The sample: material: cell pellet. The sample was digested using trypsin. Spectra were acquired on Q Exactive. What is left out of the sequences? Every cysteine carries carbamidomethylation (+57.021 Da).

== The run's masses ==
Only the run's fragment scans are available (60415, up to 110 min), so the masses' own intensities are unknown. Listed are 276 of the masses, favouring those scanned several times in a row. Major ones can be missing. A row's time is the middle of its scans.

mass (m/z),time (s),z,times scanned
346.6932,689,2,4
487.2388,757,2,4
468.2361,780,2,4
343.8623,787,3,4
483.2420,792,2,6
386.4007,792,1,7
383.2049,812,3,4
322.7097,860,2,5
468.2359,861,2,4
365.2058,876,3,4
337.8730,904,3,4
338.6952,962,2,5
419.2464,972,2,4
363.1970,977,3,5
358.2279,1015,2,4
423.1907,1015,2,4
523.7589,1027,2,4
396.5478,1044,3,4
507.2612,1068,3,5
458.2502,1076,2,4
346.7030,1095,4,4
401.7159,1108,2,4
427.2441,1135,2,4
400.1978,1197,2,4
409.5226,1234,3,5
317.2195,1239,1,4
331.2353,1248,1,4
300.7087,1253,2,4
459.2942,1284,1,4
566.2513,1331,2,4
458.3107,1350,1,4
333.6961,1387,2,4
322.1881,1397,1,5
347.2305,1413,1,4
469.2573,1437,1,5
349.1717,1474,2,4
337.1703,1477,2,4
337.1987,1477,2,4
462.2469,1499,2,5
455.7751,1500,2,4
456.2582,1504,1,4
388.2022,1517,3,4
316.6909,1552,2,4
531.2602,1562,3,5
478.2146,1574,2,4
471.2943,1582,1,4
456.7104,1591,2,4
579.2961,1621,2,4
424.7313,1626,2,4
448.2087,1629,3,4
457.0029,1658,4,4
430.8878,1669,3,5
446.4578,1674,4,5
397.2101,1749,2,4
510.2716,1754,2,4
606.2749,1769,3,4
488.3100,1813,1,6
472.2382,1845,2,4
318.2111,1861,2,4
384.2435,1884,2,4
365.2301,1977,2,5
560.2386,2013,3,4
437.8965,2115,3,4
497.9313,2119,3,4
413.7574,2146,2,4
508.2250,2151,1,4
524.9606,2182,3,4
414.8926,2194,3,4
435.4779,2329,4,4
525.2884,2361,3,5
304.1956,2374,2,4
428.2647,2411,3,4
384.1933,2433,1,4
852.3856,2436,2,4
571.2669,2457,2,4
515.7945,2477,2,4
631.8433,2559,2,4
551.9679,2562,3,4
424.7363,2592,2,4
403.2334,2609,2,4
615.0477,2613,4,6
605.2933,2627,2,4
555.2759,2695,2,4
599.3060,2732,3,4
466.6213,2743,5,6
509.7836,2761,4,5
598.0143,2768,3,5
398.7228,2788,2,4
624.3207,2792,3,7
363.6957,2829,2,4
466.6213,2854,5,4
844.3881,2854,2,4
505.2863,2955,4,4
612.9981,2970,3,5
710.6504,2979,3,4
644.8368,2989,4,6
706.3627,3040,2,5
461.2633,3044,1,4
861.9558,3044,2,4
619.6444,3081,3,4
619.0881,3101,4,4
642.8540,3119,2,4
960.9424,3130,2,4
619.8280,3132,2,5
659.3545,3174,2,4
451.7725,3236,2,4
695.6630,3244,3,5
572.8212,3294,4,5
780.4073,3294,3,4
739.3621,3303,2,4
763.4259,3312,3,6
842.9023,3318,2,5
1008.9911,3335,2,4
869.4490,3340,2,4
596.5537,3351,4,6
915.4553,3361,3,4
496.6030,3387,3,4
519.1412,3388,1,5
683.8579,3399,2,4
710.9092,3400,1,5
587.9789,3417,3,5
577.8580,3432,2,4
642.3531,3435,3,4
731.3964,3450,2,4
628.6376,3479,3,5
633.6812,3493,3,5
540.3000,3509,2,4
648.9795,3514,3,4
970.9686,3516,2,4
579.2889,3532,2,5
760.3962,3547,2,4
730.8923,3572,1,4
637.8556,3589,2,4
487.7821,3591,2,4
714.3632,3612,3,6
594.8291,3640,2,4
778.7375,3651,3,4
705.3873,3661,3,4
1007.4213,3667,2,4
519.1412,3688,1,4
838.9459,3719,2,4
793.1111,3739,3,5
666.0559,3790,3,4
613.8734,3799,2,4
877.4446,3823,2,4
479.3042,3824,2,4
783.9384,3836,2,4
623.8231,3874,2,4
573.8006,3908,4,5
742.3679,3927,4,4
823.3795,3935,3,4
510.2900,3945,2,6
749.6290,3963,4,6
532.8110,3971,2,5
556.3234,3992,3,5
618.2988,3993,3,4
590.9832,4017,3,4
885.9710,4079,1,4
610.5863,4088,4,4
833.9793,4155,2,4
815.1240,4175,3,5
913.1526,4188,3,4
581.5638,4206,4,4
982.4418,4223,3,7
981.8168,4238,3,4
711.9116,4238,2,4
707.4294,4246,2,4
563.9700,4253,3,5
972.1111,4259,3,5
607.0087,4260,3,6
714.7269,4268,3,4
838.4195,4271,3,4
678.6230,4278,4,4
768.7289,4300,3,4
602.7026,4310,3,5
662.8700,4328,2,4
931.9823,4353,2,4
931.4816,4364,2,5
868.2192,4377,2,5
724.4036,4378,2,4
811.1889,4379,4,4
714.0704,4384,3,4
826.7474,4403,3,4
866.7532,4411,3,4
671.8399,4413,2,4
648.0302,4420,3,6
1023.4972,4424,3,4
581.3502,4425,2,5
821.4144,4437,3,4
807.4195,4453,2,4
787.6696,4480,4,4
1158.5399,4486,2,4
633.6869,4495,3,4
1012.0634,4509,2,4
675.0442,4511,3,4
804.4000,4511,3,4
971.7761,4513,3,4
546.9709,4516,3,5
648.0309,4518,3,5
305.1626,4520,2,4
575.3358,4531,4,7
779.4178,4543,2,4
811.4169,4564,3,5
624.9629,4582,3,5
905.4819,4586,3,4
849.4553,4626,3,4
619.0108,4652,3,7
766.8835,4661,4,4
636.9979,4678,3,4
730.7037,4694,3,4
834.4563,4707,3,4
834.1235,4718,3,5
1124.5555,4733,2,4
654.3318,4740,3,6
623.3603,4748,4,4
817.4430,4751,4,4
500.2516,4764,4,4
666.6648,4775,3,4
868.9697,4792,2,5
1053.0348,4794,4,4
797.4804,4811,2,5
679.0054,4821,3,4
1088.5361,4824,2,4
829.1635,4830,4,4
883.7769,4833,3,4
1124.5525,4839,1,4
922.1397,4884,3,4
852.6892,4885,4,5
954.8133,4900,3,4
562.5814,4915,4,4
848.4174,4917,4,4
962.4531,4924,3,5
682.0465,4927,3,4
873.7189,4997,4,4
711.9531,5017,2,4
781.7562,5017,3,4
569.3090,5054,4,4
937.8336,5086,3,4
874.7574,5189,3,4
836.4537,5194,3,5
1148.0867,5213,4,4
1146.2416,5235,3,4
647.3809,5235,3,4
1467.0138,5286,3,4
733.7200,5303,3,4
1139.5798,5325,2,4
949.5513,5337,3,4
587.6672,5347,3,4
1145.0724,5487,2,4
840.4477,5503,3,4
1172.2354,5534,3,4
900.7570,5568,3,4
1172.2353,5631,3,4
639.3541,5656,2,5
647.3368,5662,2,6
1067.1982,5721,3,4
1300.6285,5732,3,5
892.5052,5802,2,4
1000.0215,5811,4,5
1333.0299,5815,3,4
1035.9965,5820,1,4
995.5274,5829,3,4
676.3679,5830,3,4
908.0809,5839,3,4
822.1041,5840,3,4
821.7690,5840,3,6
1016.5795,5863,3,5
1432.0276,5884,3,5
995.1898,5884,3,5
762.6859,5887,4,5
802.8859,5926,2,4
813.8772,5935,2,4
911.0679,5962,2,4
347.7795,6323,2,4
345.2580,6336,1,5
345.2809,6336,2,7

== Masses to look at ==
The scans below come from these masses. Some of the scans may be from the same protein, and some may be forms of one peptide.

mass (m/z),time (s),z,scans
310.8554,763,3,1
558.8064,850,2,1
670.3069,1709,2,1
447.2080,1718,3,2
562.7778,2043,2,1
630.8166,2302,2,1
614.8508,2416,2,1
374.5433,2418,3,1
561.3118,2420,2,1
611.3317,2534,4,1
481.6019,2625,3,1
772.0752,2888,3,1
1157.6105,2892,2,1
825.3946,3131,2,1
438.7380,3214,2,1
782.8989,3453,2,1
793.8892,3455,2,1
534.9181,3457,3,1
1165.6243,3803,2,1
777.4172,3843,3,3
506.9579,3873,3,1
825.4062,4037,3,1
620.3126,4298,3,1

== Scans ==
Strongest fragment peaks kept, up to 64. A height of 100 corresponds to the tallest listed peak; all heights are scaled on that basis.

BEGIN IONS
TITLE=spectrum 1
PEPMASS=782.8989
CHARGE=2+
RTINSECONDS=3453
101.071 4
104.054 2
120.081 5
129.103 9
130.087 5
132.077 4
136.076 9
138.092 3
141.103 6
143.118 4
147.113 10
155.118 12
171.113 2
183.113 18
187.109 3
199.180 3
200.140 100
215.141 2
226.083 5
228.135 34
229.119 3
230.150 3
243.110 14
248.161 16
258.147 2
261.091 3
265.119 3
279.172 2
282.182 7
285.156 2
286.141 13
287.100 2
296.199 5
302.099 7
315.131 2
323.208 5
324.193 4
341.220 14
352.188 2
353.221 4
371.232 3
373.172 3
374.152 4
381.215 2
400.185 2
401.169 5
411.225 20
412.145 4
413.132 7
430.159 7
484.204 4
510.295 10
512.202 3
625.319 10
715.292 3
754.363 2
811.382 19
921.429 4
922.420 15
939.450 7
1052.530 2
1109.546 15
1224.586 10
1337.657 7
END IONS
Proposed sequence: NLLDGLQGEDVYTK
Estimated probability: 0.99
Peaks accounted for: a(2) (200.140), b(2) (228.135), y(3) (411.225), y(7) (811.382), y(2) (248.161), y(8)-17 (922.420), y(10) (1109.546), b(3) (341.220), internal-LDG (286.141), y(11) (1224.586), y(5) (625.319), y(4) (510.295), y(1) (147.113), y(1)-18 (129.103), immonium Y (136.076), internal-QGED (430.159), y(12) (1337.657), internal-GED (302.099), y(8) (939.450), internal-GEDV (401.169), b(3)-18 (323.208), y(1)-17 (130.087), internal-GL-28 (143.118), immonium Q (101.071), y(8)-18 (921.429), b(3)-17 (324.193), internal-YT (265.119), internal-LD (229.119), y(2)-18 (230.150), y(9) (1052.530), internal-QGE (315.131), internal-GL (171.113), y(6) (754.363)

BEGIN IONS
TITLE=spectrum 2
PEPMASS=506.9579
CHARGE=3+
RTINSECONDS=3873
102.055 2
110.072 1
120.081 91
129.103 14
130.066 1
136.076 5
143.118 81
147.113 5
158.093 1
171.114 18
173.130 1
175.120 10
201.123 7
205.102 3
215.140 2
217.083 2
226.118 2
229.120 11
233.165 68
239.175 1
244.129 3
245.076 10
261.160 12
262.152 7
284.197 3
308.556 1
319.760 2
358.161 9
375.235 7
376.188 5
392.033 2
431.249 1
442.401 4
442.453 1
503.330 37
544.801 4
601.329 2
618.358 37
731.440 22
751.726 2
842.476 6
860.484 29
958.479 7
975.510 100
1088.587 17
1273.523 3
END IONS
Proposed sequence: GIIFIDEIDKISR
Estimated probability: 0.99
Peaks accounted for: y(8) (975.510), immonium F (120.081), a(2) (143.118), internal-IF-28 (233.165), y(5) (618.358), y(4) (503.330), y(7) (860.484), y(6) (731.440), b(2) (171.114), y(9) (1088.587), internal-IF (261.160), internal-ID (229.120), y(1) (175.120), internal-DE (245.076), internal-IDE (358.161), y(3) (375.235), y(8)-17 (958.479), y(2) (262.152), internal-IS (201.123), y(7)-18 (842.476), internal-FID (376.188), y(9)(2+) (544.801), internal-DK (244.129), b(3) (284.197), internal-DE-28 (217.083), immonium E (102.055), y(5)-17 (601.329), internal-IS-28 (173.130), y(1)-17 (158.093)

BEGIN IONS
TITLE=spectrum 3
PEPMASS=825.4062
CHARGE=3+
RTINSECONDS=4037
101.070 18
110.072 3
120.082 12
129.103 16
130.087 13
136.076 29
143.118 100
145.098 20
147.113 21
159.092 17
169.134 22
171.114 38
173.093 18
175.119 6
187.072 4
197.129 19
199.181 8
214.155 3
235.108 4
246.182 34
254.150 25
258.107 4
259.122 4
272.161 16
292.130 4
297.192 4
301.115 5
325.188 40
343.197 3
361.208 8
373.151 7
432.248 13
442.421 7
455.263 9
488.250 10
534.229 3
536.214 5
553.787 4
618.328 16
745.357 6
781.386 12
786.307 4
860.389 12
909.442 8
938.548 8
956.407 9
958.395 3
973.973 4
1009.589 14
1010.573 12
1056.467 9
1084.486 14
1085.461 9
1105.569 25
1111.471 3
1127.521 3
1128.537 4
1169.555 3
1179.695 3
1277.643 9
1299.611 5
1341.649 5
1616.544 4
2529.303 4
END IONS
Proposed sequence: GITAADAYGNQITAPVQYWADVK with a sodium ion in place of a proton (+21.982 Da); the site is not settled
Estimated probability: 0.90
Peaks accounted for: a(2) (143.118), b(4)-18 (325.188), b(2) (171.114), y(2) (246.182), immonium Y (136.076), y(9) (1105.569), b(3)-18 (254.150), internal-PV-28 (169.134), y(1) (147.113), internal-TA-28 (145.098), internal-PV (197.129), immonium Q (101.070), internal-TA (173.093), immonium W (159.092), y(1)-18 (129.103), y(5) (618.328), b(3) (272.161), b(11) (1084.486), y(1)-17 (130.087), y(4) (432.248), y(6) (781.386), internal-PVQY (488.250), a(11) (1056.467), b(10) (956.407), y(11) (1277.643), y(7) (909.442), y(3) (361.208), internal-WAD (373.151), internal-YWAD (536.214), internal-AY (235.108), internal-AD (187.072), internal-QY (292.130), b(4) (343.197)

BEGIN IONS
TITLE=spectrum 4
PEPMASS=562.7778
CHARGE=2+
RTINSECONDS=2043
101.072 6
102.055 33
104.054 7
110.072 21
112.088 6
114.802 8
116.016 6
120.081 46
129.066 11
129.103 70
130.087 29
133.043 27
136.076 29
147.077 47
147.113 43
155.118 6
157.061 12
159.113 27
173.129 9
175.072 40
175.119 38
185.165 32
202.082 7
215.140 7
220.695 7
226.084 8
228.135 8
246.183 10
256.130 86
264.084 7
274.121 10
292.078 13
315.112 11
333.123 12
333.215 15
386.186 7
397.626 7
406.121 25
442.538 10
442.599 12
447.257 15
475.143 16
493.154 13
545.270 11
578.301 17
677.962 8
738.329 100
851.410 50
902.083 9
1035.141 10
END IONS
Proposed sequence: SSVICMNSVK
Estimated probability: 0.99
Peaks accounted for: y(6) (738.329), b(3)-18 (256.130), y(1)-18 (129.103), y(7) (851.410), a(2) (147.077), y(1) (147.113), b(2) (175.072), y(1)-17 (130.087), immonium C(cam) (133.043), internal-CMN (406.121), y(5) (578.301), y(3) (333.215), y(4) (447.257), internal-CM (292.078), internal-CMNS (493.154), internal-MNS (333.123), b(2)-18 (157.061), internal-MNS-18 (315.112), internal-IC (274.121), y(2) (246.183), immonium M (104.054), internal-CM-28 (264.084), internal-NS (202.082)

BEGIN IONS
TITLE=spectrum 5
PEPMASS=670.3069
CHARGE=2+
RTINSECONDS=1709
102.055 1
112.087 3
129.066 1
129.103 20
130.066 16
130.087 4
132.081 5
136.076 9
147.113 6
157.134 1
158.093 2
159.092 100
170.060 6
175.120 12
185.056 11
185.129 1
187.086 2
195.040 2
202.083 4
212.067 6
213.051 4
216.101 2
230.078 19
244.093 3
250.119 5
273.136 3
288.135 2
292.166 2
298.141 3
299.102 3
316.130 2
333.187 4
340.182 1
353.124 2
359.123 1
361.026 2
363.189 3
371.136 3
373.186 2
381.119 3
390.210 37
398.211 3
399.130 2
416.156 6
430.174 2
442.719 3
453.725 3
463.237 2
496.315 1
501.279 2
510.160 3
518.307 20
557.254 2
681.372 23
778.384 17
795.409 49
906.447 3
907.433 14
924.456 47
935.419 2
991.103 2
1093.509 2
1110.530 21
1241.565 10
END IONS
Proposed sequence: DNWENYKGGTR
Estimated probability: 0.99
Peaks accounted for: immonium W (159.092), y(7) (795.409), y(8) (924.456), y(4) (390.210), y(6) (681.372), y(9) (1110.530), y(5) (518.307), b(2) (230.078), y(7)-17 (778.384), y(8)-17 (907.433), y(1) (175.120), immonium Y (136.076), b(3) (416.156), b(2)-18 (212.067), a(2) (202.083), b(2)-17 (213.051), y(3) (333.187), y(8)-18 (906.447), internal-EN (244.093), y(7)(2+) (398.211), y(8)-18(2+) (453.725), immonium R-17 (112.087), internal-NWE (430.174), y(9)-17 (1093.509), internal-WE (316.130), y(1)-17 (158.093), y(4)-17 (373.186), y(5)-17 (501.279), b(3)-17 (399.130), internal-YK (292.166), internal-WE-28 (288.135), immonium E (102.055)

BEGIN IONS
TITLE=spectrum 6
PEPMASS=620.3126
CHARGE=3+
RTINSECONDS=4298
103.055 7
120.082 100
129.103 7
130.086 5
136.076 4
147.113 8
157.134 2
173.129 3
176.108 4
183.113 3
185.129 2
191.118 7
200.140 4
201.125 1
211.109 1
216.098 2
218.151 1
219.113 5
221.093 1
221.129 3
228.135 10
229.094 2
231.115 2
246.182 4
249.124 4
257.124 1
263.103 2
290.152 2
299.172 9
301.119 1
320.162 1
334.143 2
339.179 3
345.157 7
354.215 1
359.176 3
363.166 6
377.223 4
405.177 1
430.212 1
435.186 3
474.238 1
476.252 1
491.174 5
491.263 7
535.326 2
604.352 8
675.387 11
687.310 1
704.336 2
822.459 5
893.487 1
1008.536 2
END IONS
Proposed sequence: FTNLNNFDAFAINMVK
Estimated probability: 0.99
Peaks accounted for: immonium F (120.082), y(6) (675.387), internal-NL (228.135), internal-AIN (299.172), y(5) (604.352), y(1) (147.113), y(4) (491.263), y(1)-18 (129.103), internal-AF-28 (191.118), b(3)-18 (345.157), b(3) (363.166), y(7) (822.459), y(1)-17 (130.086), internal-AF (219.113), internal-NL-28 (200.140), y(3) (377.223), y(2) (246.182), b(2) (249.124), a(2) (221.129), internal-INM (359.176), internal-NN (229.094), internal-AI-28 (157.134), internal-TN (216.098), b(6) (704.336), internal-AI (185.129), internal-FDA (334.143), b(2)-18 (231.115), internal-FD (263.103), internal-AFA (290.152), internal-DAFA (405.177), y(4)-17 (474.238), b(4) (476.252), internal-AINM (430.212), b(6)-17 (687.310), y(8) (893.487)

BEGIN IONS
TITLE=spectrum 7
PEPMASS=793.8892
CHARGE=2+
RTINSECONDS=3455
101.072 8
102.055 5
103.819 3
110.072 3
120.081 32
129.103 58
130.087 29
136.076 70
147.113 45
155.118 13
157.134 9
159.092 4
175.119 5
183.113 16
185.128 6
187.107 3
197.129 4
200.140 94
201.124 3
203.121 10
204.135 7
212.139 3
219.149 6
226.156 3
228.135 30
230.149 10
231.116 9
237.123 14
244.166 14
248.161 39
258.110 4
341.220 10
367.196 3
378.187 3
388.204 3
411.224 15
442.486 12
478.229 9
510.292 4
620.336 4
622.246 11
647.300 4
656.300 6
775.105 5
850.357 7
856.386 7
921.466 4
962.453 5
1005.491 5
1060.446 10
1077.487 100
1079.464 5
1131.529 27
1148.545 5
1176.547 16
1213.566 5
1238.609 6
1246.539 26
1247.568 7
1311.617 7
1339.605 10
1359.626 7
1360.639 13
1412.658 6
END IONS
Relative to scan 1, this peptide measures about 21.98 Da heavier. The peaks in common include that scan's b(2), b(3), y(1), y(2), y(3) and y(4). Shifted by that mass: scan 1's y(5) to 647.300, y(10) to 1131.529, y(12) to 1359.626.
Proposed sequence: NLLDGLQGEDVYTK plus a sodium ion in place of a proton (+21.982 Da), site not determined
Estimated probability: 0.90
Peaks accounted for: b(10) (1077.487), a(2) (200.140), immonium Y (136.076), y(1)-18 (129.103), y(1) (147.113), y(2) (248.161), b(2) (228.135), y(1)-17 (130.087), y(10) (1131.529), y(11) (1246.539), b(11) (1176.547), y(3) (411.224), b(10)-17 (1060.446), b(12) (1339.605), y(2)-18 (230.149), b(3) (341.220), immonium Q (101.072), y(12) (1359.626), a(12) (1311.617), immonium E (102.055), y(4) (510.292), y(5) (647.300)

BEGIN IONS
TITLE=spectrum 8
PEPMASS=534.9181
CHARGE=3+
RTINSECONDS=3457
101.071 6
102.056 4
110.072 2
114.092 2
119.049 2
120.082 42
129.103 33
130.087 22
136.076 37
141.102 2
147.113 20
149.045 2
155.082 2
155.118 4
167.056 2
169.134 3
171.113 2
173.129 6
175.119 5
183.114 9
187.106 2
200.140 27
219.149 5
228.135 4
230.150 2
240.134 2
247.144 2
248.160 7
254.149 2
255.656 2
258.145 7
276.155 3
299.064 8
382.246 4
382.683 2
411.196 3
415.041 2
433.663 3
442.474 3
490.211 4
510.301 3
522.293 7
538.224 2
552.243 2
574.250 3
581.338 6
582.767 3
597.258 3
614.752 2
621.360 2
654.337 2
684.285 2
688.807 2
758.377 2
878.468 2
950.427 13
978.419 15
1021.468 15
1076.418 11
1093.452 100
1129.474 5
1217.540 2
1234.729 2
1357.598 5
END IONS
Proposed sequence: NLLDGLQGEDVYTK and a calcium ion in place of two protons (+37.947 Da), position not fixed by the fragments
Estimated probability: 0.35
Peaks accounted for: b(10) (1093.452), immonium Y (136.076), y(1)-18 (129.103), a(2) (200.140), y(1)-17 (130.087), y(1) (147.113), b(9) (978.419), a(9) (950.427), b(10)-17 (1076.418), y(2) (248.160), immonium Q (101.071), y(12)-18 (1357.598), y(10)-18 (1129.474), b(2) (228.135), y(10)(2+) (574.250), y(4) (510.301), internal-GL (171.113), y(2)-18 (230.150)

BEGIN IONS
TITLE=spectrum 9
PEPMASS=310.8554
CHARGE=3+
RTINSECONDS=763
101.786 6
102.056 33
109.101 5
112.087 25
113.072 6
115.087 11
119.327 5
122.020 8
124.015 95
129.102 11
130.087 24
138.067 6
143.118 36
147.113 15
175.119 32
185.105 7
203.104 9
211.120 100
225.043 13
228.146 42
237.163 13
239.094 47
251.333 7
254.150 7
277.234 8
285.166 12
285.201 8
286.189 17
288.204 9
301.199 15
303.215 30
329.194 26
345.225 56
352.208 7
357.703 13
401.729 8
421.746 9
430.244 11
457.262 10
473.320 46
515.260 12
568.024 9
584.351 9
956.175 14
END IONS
Proposed sequence: ARTEGIRK
Estimated probability: 0.99
Peaks accounted for: b(2)-17 (211.120), y(4) (473.320), b(2) (228.146), immonium E (102.056), y(2) (303.215), b(3) (329.194), immonium R-17 (112.087), y(1)-17 (130.087), y(2)-17 (286.189), a(3) (301.199), y(1) (147.113), y(4)(2+) (237.163), b(5) (515.260), y(1)-18 (129.102), y(5)-18 (584.351), y(7)-17(2+) (421.746), y(6)(2+) (352.208)

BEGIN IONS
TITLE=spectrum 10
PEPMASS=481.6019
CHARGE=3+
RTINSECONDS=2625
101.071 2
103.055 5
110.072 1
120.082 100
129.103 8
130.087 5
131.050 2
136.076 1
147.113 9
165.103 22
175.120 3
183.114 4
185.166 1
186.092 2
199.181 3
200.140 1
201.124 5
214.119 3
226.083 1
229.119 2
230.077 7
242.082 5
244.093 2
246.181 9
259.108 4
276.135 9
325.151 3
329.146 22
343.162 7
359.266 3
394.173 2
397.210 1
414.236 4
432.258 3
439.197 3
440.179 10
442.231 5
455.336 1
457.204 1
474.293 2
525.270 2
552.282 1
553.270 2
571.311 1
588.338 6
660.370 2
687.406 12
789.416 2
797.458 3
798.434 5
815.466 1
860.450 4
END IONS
Proposed sequence: LLQDIAEIDKER
Estimated probability: 0.90
Peaks accounted for: y(7) (860.450), y(3) (432.258), a(2) (199.181), y(1) (175.120), y(6) (789.416), y(5) (660.370), immonium Q (101.071)
Probably co-isolated: FQVNDIVK/2 at m/z 481.77, with y(1) (147.113), y(2) (246.181), b(2) (276.135), y(3) (359.266), y(4) (474.293), y(5) (588.338), y(6) (687.406), y(7) (815.466)

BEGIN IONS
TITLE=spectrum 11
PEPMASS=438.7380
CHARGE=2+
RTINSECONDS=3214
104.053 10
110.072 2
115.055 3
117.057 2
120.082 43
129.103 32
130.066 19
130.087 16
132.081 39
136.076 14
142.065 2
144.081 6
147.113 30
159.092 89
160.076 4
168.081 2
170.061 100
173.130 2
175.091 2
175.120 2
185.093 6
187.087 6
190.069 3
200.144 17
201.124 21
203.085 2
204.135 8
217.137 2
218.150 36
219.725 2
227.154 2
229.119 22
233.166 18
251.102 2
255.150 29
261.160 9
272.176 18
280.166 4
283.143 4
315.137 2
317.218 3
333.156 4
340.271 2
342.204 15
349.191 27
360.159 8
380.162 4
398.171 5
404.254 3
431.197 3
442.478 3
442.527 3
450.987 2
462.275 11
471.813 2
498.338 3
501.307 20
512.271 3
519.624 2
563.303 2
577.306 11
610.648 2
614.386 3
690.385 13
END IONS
Proposed sequence: WLDIMAK
Estimated probability: 0.99
Peaks accounted for: immonium W (159.092), y(2) (218.150), y(1)-18 (129.103), y(1) (147.113), y(3) (349.191), y(2)-17 (201.124), a(2) (272.176), y(1)-17 (130.087), internal-LDI (342.204), y(6) (690.385), y(5) (577.306), y(4) (462.275), immonium M (104.053), internal-DIM (360.159), internal-DIMA (431.197)
Probably co-isolated: IFLPSLGK/2 at m/z 437.78, with y(2) (204.135), b(2) (261.160), y(3) (317.218), y(4) (404.254), y(5) (501.307), y(6) (614.386)

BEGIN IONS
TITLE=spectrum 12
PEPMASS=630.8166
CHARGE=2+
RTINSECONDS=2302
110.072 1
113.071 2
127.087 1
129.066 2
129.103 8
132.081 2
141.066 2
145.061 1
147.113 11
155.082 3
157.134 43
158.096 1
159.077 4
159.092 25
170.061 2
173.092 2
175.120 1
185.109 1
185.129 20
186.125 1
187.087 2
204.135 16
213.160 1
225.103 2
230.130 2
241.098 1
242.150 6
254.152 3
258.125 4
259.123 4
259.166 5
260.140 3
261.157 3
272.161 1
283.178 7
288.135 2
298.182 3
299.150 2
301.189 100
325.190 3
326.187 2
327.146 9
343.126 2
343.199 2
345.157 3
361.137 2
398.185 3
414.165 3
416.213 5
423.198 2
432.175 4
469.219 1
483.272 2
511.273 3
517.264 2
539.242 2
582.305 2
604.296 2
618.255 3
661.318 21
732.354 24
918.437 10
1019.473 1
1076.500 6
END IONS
Proposed sequence: ALGTWAGSTDPGK
Estimated probability: 0.99
Peaks accounted for: y(3) (301.189), a(2) (157.134), immonium W (159.092), y(8) (732.354), y(7) (661.318), b(2) (185.129), y(2) (204.135), y(1) (147.113), y(9) (918.437), internal-GTW-18 (327.146), y(1)-18 (129.103), y(3)-18 (283.178), b(3) (242.150), y(11) (1076.500), y(4) (416.213), internal-GT (159.077), internal-WA (258.125), b(5)-18 (511.273), b(4)-18 (325.190), internal-GTW (345.157), internal-TW-28 (260.140), internal-LGT-18 (254.152), internal-PG (155.082), y(5) (517.264), b(4) (343.199), y(6) (604.296), internal-TW (288.135), internal-WA-28 (230.130), b(6)-18 (582.305), internal-AG (129.066), internal-GT-18 (141.066), internal-GSTD (361.137), internal-LGT (272.161), internal-PG-28 (127.087), internal-GS (145.061), y(10) (1019.473), y(2)-18 (186.125)

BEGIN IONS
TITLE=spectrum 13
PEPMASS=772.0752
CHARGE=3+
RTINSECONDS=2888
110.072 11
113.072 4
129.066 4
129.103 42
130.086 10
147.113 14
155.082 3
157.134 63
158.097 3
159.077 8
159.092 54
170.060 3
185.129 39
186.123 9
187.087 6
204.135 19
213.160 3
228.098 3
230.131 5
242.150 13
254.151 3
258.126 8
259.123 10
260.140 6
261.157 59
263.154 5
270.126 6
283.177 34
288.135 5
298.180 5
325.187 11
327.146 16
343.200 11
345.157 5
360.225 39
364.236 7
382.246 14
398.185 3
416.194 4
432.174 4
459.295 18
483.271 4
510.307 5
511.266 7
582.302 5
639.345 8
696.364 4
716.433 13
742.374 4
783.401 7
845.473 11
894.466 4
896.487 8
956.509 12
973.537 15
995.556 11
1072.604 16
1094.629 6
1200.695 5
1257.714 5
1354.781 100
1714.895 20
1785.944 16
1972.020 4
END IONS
Relative to scan 12, this peptide measures about 1053.59 Da heavier. Shared peaks include scan 12's b(2), b(3), b(4), y(1) and y(2). Shifted by that mass: that scan's y(3) to 1354.781 (y(14) here), y(7) to 1714.895 (y(18) here), y(8) to 1785.944 (y(19) here), y(9) to 1972.020 (y(20) here).
Proposed sequence: ALGTWAGSTDPGKVQEGSIVVGGK
Estimated probability: 0.99
Peaks accounted for: y(14) (1354.781), a(2) (157.134), y(3) (261.157), immonium W (159.092), y(1)-18 (129.103), y(4) (360.225), b(2) (185.129), internal-PGK (283.177), y(18) (1714.895), y(2) (204.135), y(5) (459.295), y(11) (1072.604), internal-GTW-18 (327.146), y(19) (1785.944), y(10) (973.537), internal-PGKV (382.246), y(1) (147.113), b(3) (242.150), y(8) (716.433), y(10)-17 (956.509), b(4) (343.200), y(9) (845.473), b(4)-18 (325.187), y(1)-17 (130.086), y(2)-18 (186.123), internal-WA (258.126), internal-PGKVQE (639.345), internal-GT (159.077), b(5)-18 (511.266), internal-TW-28 (260.140), internal-TW-18 (270.126), b(6)-18 (582.302), internal-GTW (345.157), internal-TW (288.135), y(12) (1200.695), internal-WA-28 (230.131), y(13) (1257.714), internal-PGKVQ (510.307), internal-GTWA (416.194), internal-AG (129.066), y(20) (1972.020), internal-PG (155.082), internal-IV (213.160)

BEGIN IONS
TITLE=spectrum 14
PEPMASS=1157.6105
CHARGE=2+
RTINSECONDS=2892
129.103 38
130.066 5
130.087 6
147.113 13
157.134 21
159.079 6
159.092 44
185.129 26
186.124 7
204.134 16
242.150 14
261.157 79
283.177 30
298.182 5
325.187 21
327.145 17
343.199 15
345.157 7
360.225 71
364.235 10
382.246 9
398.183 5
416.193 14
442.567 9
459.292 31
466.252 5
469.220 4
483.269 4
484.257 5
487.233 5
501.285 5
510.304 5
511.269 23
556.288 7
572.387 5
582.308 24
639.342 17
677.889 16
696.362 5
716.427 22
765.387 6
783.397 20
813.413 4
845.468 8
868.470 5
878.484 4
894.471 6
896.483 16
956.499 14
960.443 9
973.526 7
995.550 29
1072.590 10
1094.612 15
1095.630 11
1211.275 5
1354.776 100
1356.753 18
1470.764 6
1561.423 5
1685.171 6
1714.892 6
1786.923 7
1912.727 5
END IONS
Same neutral mass as scan 13, at another charge and at about the same time. Shared peaks include that scan's y(4), y(5), y(8), y(9), y(10), y(11), y(14) and y(18).
Proposed sequence: ALGTWAGSTDPGKVQEGSIVVGGK
Estimated probability: 0.99
Peaks accounted for: y(14) (1354.776), y(3) (261.157), y(4) (360.225), immonium W (159.092), y(1)-18 (129.103), y(5) (459.292), internal-PGK (283.177), b(2) (185.129), b(6)-18 (582.308), b(5)-18 (511.269), y(8) (716.427), a(2) (157.134), b(4)-18 (325.187), internal-GTW-18 (327.145), y(2) (204.134), y(14)(2+) (677.889), b(4) (343.199), internal-GTWA (416.193), b(3) (242.150), y(10)-17 (956.499), y(1) (147.113), y(11) (1072.590), internal-PGKV (382.246), b(10) (960.443), y(9) (845.468), y(2)-18 (186.124), internal-GTW (345.157), y(10) (973.526), y(1)-17 (130.087), y(18) (1714.892), internal-PGKVQ (510.304)

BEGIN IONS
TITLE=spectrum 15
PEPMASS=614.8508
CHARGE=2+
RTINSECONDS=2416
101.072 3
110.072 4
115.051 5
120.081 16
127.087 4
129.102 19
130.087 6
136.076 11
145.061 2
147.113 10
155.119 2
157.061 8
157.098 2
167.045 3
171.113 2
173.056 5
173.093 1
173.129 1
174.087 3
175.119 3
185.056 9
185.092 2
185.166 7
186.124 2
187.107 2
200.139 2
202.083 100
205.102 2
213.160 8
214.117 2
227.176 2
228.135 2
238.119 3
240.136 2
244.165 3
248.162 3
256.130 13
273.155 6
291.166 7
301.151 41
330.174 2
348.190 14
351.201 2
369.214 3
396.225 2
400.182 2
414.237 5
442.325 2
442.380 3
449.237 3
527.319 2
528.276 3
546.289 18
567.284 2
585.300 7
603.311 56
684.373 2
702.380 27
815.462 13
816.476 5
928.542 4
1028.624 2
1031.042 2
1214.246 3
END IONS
Proposed sequence: SNVLLVGPTGSGK
Estimated probability: 0.99
Peaks accounted for: b(2) (202.083), y(7) (603.311), b(3) (301.151), y(8) (702.380), y(1)-18 (129.102), y(6) (546.289), y(4) (348.190), y(9) (815.462), internal-GPT (256.130), y(1) (147.113), b(2)-17 (185.056), internal-VL (213.160), y(3) (291.166), internal-VL-28 (185.166), y(7)-18 (585.300), a(3) (273.155), y(1)-17 (130.087), b(4) (414.237), y(10) (928.542), internal-GPT-18 (238.119), a(2) (174.087), y(5) (449.237), y(6)-18 (528.276), y(8)-18 (684.373), internal-LL (227.176), b(5) (527.319), internal-PTGSG (400.182), y(2)-18 (186.124), internal-GS (145.061), y(4)-18 (330.174), internal-VG (157.098), y(2)-17 (187.107), b(4)-18 (396.225), internal-NV (214.117)

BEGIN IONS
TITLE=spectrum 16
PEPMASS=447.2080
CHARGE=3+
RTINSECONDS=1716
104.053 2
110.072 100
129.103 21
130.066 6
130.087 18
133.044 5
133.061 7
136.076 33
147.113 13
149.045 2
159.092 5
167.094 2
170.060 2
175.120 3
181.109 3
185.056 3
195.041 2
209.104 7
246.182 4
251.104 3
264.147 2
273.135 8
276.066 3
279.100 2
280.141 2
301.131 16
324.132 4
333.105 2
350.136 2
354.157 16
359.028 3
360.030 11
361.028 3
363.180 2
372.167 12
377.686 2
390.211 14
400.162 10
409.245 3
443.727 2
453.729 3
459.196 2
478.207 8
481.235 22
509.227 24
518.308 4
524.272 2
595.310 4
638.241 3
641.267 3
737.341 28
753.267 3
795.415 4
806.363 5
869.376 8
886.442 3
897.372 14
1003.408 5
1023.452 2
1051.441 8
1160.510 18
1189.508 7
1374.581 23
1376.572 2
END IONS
The same neutral mass as scan 5, at another charge and at about the same time. Shared peaks include that scan's y(1), y(4), y(5) and y(7).
Proposed sequence: DNWENYKGGTR
Estimated probability: 0.90
Peaks accounted for: immonium Y (136.076), y(4) (390.211), immonium W (159.092), y(5) (518.308), y(7) (795.415), y(8)-18(2+) (453.729), y(1) (175.120)
Probably co-isolated: HYAHIDCPGHADYVK/4 at m/z 446.46, with y(1) (147.113), y(2) (246.182), b(2) (301.131), b(3) (372.167), y(3) (409.245), b(4) (509.227), y(4) (524.272), y(5) (595.310), b(6) (737.341), y(8) (886.442), b(7) (897.372), b(9) (1051.441)

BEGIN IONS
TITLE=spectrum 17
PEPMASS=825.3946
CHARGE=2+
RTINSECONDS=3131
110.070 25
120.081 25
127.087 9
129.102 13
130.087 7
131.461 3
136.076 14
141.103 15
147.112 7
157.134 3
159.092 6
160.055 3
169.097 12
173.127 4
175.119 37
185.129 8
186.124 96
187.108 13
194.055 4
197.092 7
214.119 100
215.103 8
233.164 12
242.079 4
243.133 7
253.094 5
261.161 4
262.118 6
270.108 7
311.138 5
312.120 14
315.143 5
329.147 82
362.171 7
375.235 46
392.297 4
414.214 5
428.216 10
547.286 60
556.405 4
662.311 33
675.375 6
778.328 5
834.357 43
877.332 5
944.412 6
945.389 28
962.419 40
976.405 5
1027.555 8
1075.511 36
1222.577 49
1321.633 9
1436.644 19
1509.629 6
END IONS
Proposed sequence: NVDVFIQGDDGDSIR
Estimated probability: 0.99
Peaks accounted for: b(2) (214.119), a(2) (186.124), b(3) (329.147), y(5) (547.286), y(11) (1222.577), y(3) (375.235), y(8) (834.357), y(9) (962.419), y(1) (175.119), y(10) (1075.511), y(6) (662.311), y(9)-17 (945.389), immonium F (120.081), b(3)-17 (312.120), internal-VD-28 (187.108), internal-FI-28 (233.164), b(4) (428.216), y(12) (1321.633), internal-VD (215.103), b(2)-17 (197.092), internal-DVF (362.171), y(9)-18 (944.412), b(3)-18 (311.138), internal-FI (261.161)

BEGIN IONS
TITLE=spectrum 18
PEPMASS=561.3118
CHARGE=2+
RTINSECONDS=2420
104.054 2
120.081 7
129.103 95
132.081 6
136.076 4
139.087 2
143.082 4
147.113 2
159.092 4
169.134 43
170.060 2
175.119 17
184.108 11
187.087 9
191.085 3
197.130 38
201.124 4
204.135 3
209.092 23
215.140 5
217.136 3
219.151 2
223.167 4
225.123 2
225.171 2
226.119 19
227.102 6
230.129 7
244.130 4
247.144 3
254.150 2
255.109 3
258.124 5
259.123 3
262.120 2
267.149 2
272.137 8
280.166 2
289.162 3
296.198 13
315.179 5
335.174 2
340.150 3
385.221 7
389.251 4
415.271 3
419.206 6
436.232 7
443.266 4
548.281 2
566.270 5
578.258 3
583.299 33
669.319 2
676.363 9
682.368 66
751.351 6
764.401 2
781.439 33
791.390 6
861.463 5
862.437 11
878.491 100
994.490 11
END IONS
Proposed sequence: DKPVVFFNR
Estimated probability: 0.99
Peaks accounted for: y(7) (878.491), y(5) (682.368), internal-PV-28 (169.134), internal-PV (197.130), y(6) (781.439), y(4) (583.299), b(2)-18 (226.119), y(1) (175.119), internal-PVV (296.198), y(2)-17 (272.137), immonium F (120.081), y(3) (436.232), b(2)-17 (227.102), y(3)-17 (419.206), y(7)-17 (861.463), y(4)-17 (566.270), b(2) (244.130), internal-PVVF (443.266), internal-VF (247.144), y(2) (289.162), internal-FN (262.120), internal-VF-28 (219.151)

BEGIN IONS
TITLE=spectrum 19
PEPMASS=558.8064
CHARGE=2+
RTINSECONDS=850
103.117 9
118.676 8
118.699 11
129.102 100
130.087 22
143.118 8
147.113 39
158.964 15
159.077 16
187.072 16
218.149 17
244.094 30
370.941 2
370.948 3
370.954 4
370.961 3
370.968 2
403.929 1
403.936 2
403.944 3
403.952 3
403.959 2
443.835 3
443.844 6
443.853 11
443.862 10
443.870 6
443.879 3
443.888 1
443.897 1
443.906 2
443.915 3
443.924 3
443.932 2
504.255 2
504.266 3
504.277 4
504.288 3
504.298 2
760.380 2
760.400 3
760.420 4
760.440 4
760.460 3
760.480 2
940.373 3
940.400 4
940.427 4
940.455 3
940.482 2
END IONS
Proposed sequence: DAGIKQTNAAK
Estimated probability: 0.99
Peaks accounted for: y(1)-18 (129.102), y(1) (147.113), b(3) (244.094), y(1)-17 (130.087), y(2) (218.149), b(2) (187.072), a(2) (159.077), y(7) (760.440), y(5) (504.277)

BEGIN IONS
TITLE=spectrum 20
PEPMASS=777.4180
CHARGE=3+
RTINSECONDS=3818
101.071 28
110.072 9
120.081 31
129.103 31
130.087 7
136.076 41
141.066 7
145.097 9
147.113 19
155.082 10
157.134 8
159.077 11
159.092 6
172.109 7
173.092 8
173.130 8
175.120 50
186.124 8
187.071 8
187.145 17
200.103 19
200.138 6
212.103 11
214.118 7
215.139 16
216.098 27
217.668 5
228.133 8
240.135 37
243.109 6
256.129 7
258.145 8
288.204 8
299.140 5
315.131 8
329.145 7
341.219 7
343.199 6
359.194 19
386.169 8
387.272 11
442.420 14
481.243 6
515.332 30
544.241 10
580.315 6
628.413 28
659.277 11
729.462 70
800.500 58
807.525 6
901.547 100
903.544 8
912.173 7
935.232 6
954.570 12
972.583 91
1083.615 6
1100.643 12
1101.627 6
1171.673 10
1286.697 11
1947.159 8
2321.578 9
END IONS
Proposed sequence: GSLTGTVSQNVDAQATATLQVLR
Estimated probability: 0.99
Peaks accounted for: y(8) (901.547), y(9) (972.583), y(6) (729.462), y(7) (800.500), y(1) (175.120), b(3)-18 (240.135), y(4) (515.332), immonium Q (101.071), y(5) (628.413), internal-SQ (216.098), internal-AQ (200.103), b(4) (359.194), internal-LT-28 (187.145), internal-LT (215.139), y(9)-18 (954.570), y(10) (1100.643), y(12) (1286.697), y(3) (387.272), internal-TG (159.077), y(11) (1171.673), internal-AT-18 (155.082), internal-AT-28 (145.097), y(2) (288.204), internal-AT (173.092), internal-DAQ (315.131), internal-DA (187.071), internal-QV (228.133), b(3) (258.145), internal-NV-28 (186.124), internal-DAQA (386.169), internal-NVD (329.145), internal-AQ-28 (172.109), internal-TG-18 (141.066), internal-LQV (341.219), internal-NV (214.118), internal-QV-28 (200.138), y(10)-17 (1083.615), internal-QN (243.109), internal-TLQ (343.199)

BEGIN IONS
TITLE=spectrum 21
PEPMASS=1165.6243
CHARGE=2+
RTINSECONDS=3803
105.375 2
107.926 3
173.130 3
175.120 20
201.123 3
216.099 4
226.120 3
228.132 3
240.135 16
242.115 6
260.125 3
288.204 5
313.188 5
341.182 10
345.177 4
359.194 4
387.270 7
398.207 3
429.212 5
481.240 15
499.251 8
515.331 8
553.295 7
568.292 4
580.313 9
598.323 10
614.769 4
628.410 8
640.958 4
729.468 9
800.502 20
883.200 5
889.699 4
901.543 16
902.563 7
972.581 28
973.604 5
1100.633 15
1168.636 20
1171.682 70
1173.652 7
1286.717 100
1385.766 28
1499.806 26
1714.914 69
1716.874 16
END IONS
Same neutral mass as scan 20, at another charge and at about the same time. The peaks in common include scan 20's y(5), y(6), y(7), y(8), y(9), y(10), y(11) and y(12).
Proposed sequence: GSLTGTVSQNVDAQATATLQVLR
Estimated probability: 0.99
Peaks accounted for: y(12) (1286.717), y(11) (1171.682), y(16) (1714.914), y(9) (972.581), y(13) (1385.766), y(14) (1499.806), y(7) (800.502), y(1) (175.120), y(8) (901.543), b(3)-18 (240.135), y(10) (1100.633), b(7)-18 (598.323), b(4)-18 (341.182), y(6) (729.468), y(5) (628.410), b(6)-18 (499.251), y(4) (515.331), y(3) (387.270), internal-TGT-18 (242.115), internal-VSQN (429.212), y(2) (288.204), internal-SQ (216.099), internal-GTVS (345.177), b(4) (359.194), b(5)-18 (398.207), internal-SL (201.123), internal-TGT (260.125), internal-SL-28 (173.130)

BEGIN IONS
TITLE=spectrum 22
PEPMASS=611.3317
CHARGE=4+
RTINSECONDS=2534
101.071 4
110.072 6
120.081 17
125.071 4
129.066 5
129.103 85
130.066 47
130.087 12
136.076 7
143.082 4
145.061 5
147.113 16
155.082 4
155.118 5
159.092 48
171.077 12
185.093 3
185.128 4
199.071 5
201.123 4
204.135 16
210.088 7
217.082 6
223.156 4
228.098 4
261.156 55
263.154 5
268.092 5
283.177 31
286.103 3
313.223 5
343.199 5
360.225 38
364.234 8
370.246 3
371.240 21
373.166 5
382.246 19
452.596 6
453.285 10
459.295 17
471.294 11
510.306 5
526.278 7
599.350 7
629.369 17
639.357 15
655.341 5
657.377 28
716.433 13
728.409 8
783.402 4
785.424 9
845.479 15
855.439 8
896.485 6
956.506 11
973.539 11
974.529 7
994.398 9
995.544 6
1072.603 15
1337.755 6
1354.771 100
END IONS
Relative to scan 14, the neutral mass is about 128.09 Da heavier. Shared peaks include scan 14's y(3), y(4), y(5), y(8), y(9), y(10), y(11) and y(14). Moved by the same mass: that scan's b(2) to 313.223 (b(3) here), b(3) to 370.246 (b(4) here), b(4) to 471.294 (b(5) here).
Proposed sequence: KALGTWAGSTDPGKVQEGSIVVGGK
Estimated probability: 0.99
Peaks accounted for: y(14) (1354.771), y(1)-18 (129.103), y(3) (261.156), immonium W (159.092), y(4) (360.225), internal-PGK (283.177), b(6) (657.377), internal-PGKV (382.246), y(13)(2+) (629.369), y(5) (459.295), y(2) (204.135), y(1) (147.113), y(11) (1072.603), y(9) (845.479), b(6)-18 (639.357), y(8) (716.433), y(1)-17 (130.087), b(5) (471.294), y(10) (973.539), y(10)-17 (956.506), b(5)-18 (453.285), b(8) (785.424), b(7) (728.409), b(9)-17 (855.439), y(14)-17 (1337.755), internal-TD (217.082), internal-GS (145.061), internal-PGKVQ (510.306), y(4)-17 (343.199), internal-TD-18 (199.071), internal-AG (129.066), b(3) (313.223), internal-AL (185.128), immonium Q (101.071), internal-SI (201.123), internal-PG (155.082), b(4) (370.246)

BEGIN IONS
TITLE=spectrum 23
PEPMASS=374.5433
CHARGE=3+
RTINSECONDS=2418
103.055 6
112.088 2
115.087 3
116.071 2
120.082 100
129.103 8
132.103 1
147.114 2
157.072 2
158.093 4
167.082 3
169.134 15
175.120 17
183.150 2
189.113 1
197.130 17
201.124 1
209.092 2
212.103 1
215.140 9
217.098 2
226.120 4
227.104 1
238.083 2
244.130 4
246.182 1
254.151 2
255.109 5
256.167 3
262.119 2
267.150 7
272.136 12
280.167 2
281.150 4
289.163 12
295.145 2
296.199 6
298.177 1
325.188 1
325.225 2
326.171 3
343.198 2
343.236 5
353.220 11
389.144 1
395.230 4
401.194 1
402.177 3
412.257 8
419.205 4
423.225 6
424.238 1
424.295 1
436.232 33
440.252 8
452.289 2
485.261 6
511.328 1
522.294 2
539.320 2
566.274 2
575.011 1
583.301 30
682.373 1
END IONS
Same neutral mass as scan 18, in a different charge state and at about the same time. Recurring here: scan 18's b(2), y(1), y(2), y(3), y(4) and y(5).
Proposed sequence: DKPVVFFNR
Estimated probability: 0.95
Peaks accounted for: immonium F (120.082), y(3) (436.232), y(4) (583.301), y(1) (175.120), internal-PV (197.130), internal-PV-28 (169.134), y(2) (289.163), y(2)-17 (272.136), a(4) (412.257), b(4) (440.252), internal-FF-28 (267.150), internal-PVV (296.199), b(4)-17 (423.225), y(3)-17 (419.205), b(2)-18 (226.120), y(1)-17 (158.093), b(2) (244.130), internal-FN (262.119), b(5)-17 (522.294), immonium R-17 (112.088), internal-KPV (325.225), internal-FF (295.145), y(4)-17 (566.274), b(5) (539.320), a(5) (511.328), internal-KPVV (424.295), y(5) (682.373), b(2)-17 (227.104)

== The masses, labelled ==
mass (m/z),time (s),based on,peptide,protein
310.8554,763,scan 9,ARTEGIRK,mglB
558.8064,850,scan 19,DAGIKQTNAAK,mglB
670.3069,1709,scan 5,DNWENYKGGTR,mglB
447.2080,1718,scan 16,DNWENYKGGTR,mglB
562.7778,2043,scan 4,SSVICMNSVK,Adhesin domain-containing protein (A0AAE6IWG9)
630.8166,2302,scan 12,ALGTWAGSTDPGK,mglB
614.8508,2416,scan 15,SNVLLVGPTGSGK,clpX
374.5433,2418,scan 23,DKPVVFFNR,mglB
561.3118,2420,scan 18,DKPVVFFNR,mglB
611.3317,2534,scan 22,KALGTWAGSTDPGKVQEGSIVVGGK,mglB
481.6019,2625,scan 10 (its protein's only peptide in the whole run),LLQDIAEIDKER,rsmI (rests on one peptide)
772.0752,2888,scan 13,ALGTWAGSTDPGKVQEGSIVVGGK,mglB
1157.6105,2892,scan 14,ALGTWAGSTDPGKVQEGSIVVGGK,mglB
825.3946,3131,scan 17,NVDVFIQGDDGDSIR,Adhesin domain-containing protein (A0AAE6IWG9)
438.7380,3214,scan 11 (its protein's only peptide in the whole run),WLDIMAK,Methyltransferase domain-containing protein (A0A0B7GXA0) (rests on one peptide)
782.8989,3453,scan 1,NLLDGLQGEDVYTK,mglB
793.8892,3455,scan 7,NLLDGLQGEDVYTK + a sodium ion in place of a proton (+21.982 Da) (site open),mglB
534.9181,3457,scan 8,NLLDGLQGEDVYTK with a calcium ion in place of two protons (+37.947 Da) (unlocalised) (only a guess),"mglB, if the peptide is right"
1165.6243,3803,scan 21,GSLTGTVSQNVDAQATATLQVLR,mglB
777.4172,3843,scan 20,GSLTGTVSQNVDAQATATLQVLR,mglB
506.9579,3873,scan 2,GIIFIDEIDKISR,clpX
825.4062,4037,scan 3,"GITAADAYGNQITAPVQYWADVK, carrying a sodium ion in place of a proton (+21.982 Da) at an undetermined site",mglB
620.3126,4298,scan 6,FTNLNNFDAFAINMVK,mglB

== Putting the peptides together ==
- Scans 1, 3, 5, 6, 7, 9, 12, 13, 14, 16, 18, 19, 20, 21, 22 and 23: 11 peptides of Glucose/galactose-binding lipoprotein (mglB, A0A0B7GVQ8, Treponema phagedenis). These scans cover residues 34-42, 116-147, 229-288, 300-321 and 372-387 of its 400 residues. Scan 8 may belong here too.
- Scans 2 and 15: 2 peptides of ATP-dependent Clp protease ATP-binding subunit ClpX (clpX, A0A0B7GR45, Treponema phagedenis). These scans cover residues 110-122 and 176-188 of its 414 residues.
- Scans 4 and 17: 2 peptides of Adhesin domain-containing protein (FUT82_16380, A0AAE6IWG9, Treponema phagedenis). These scans cover residues 50-64 and 165-174 of its 239 residues.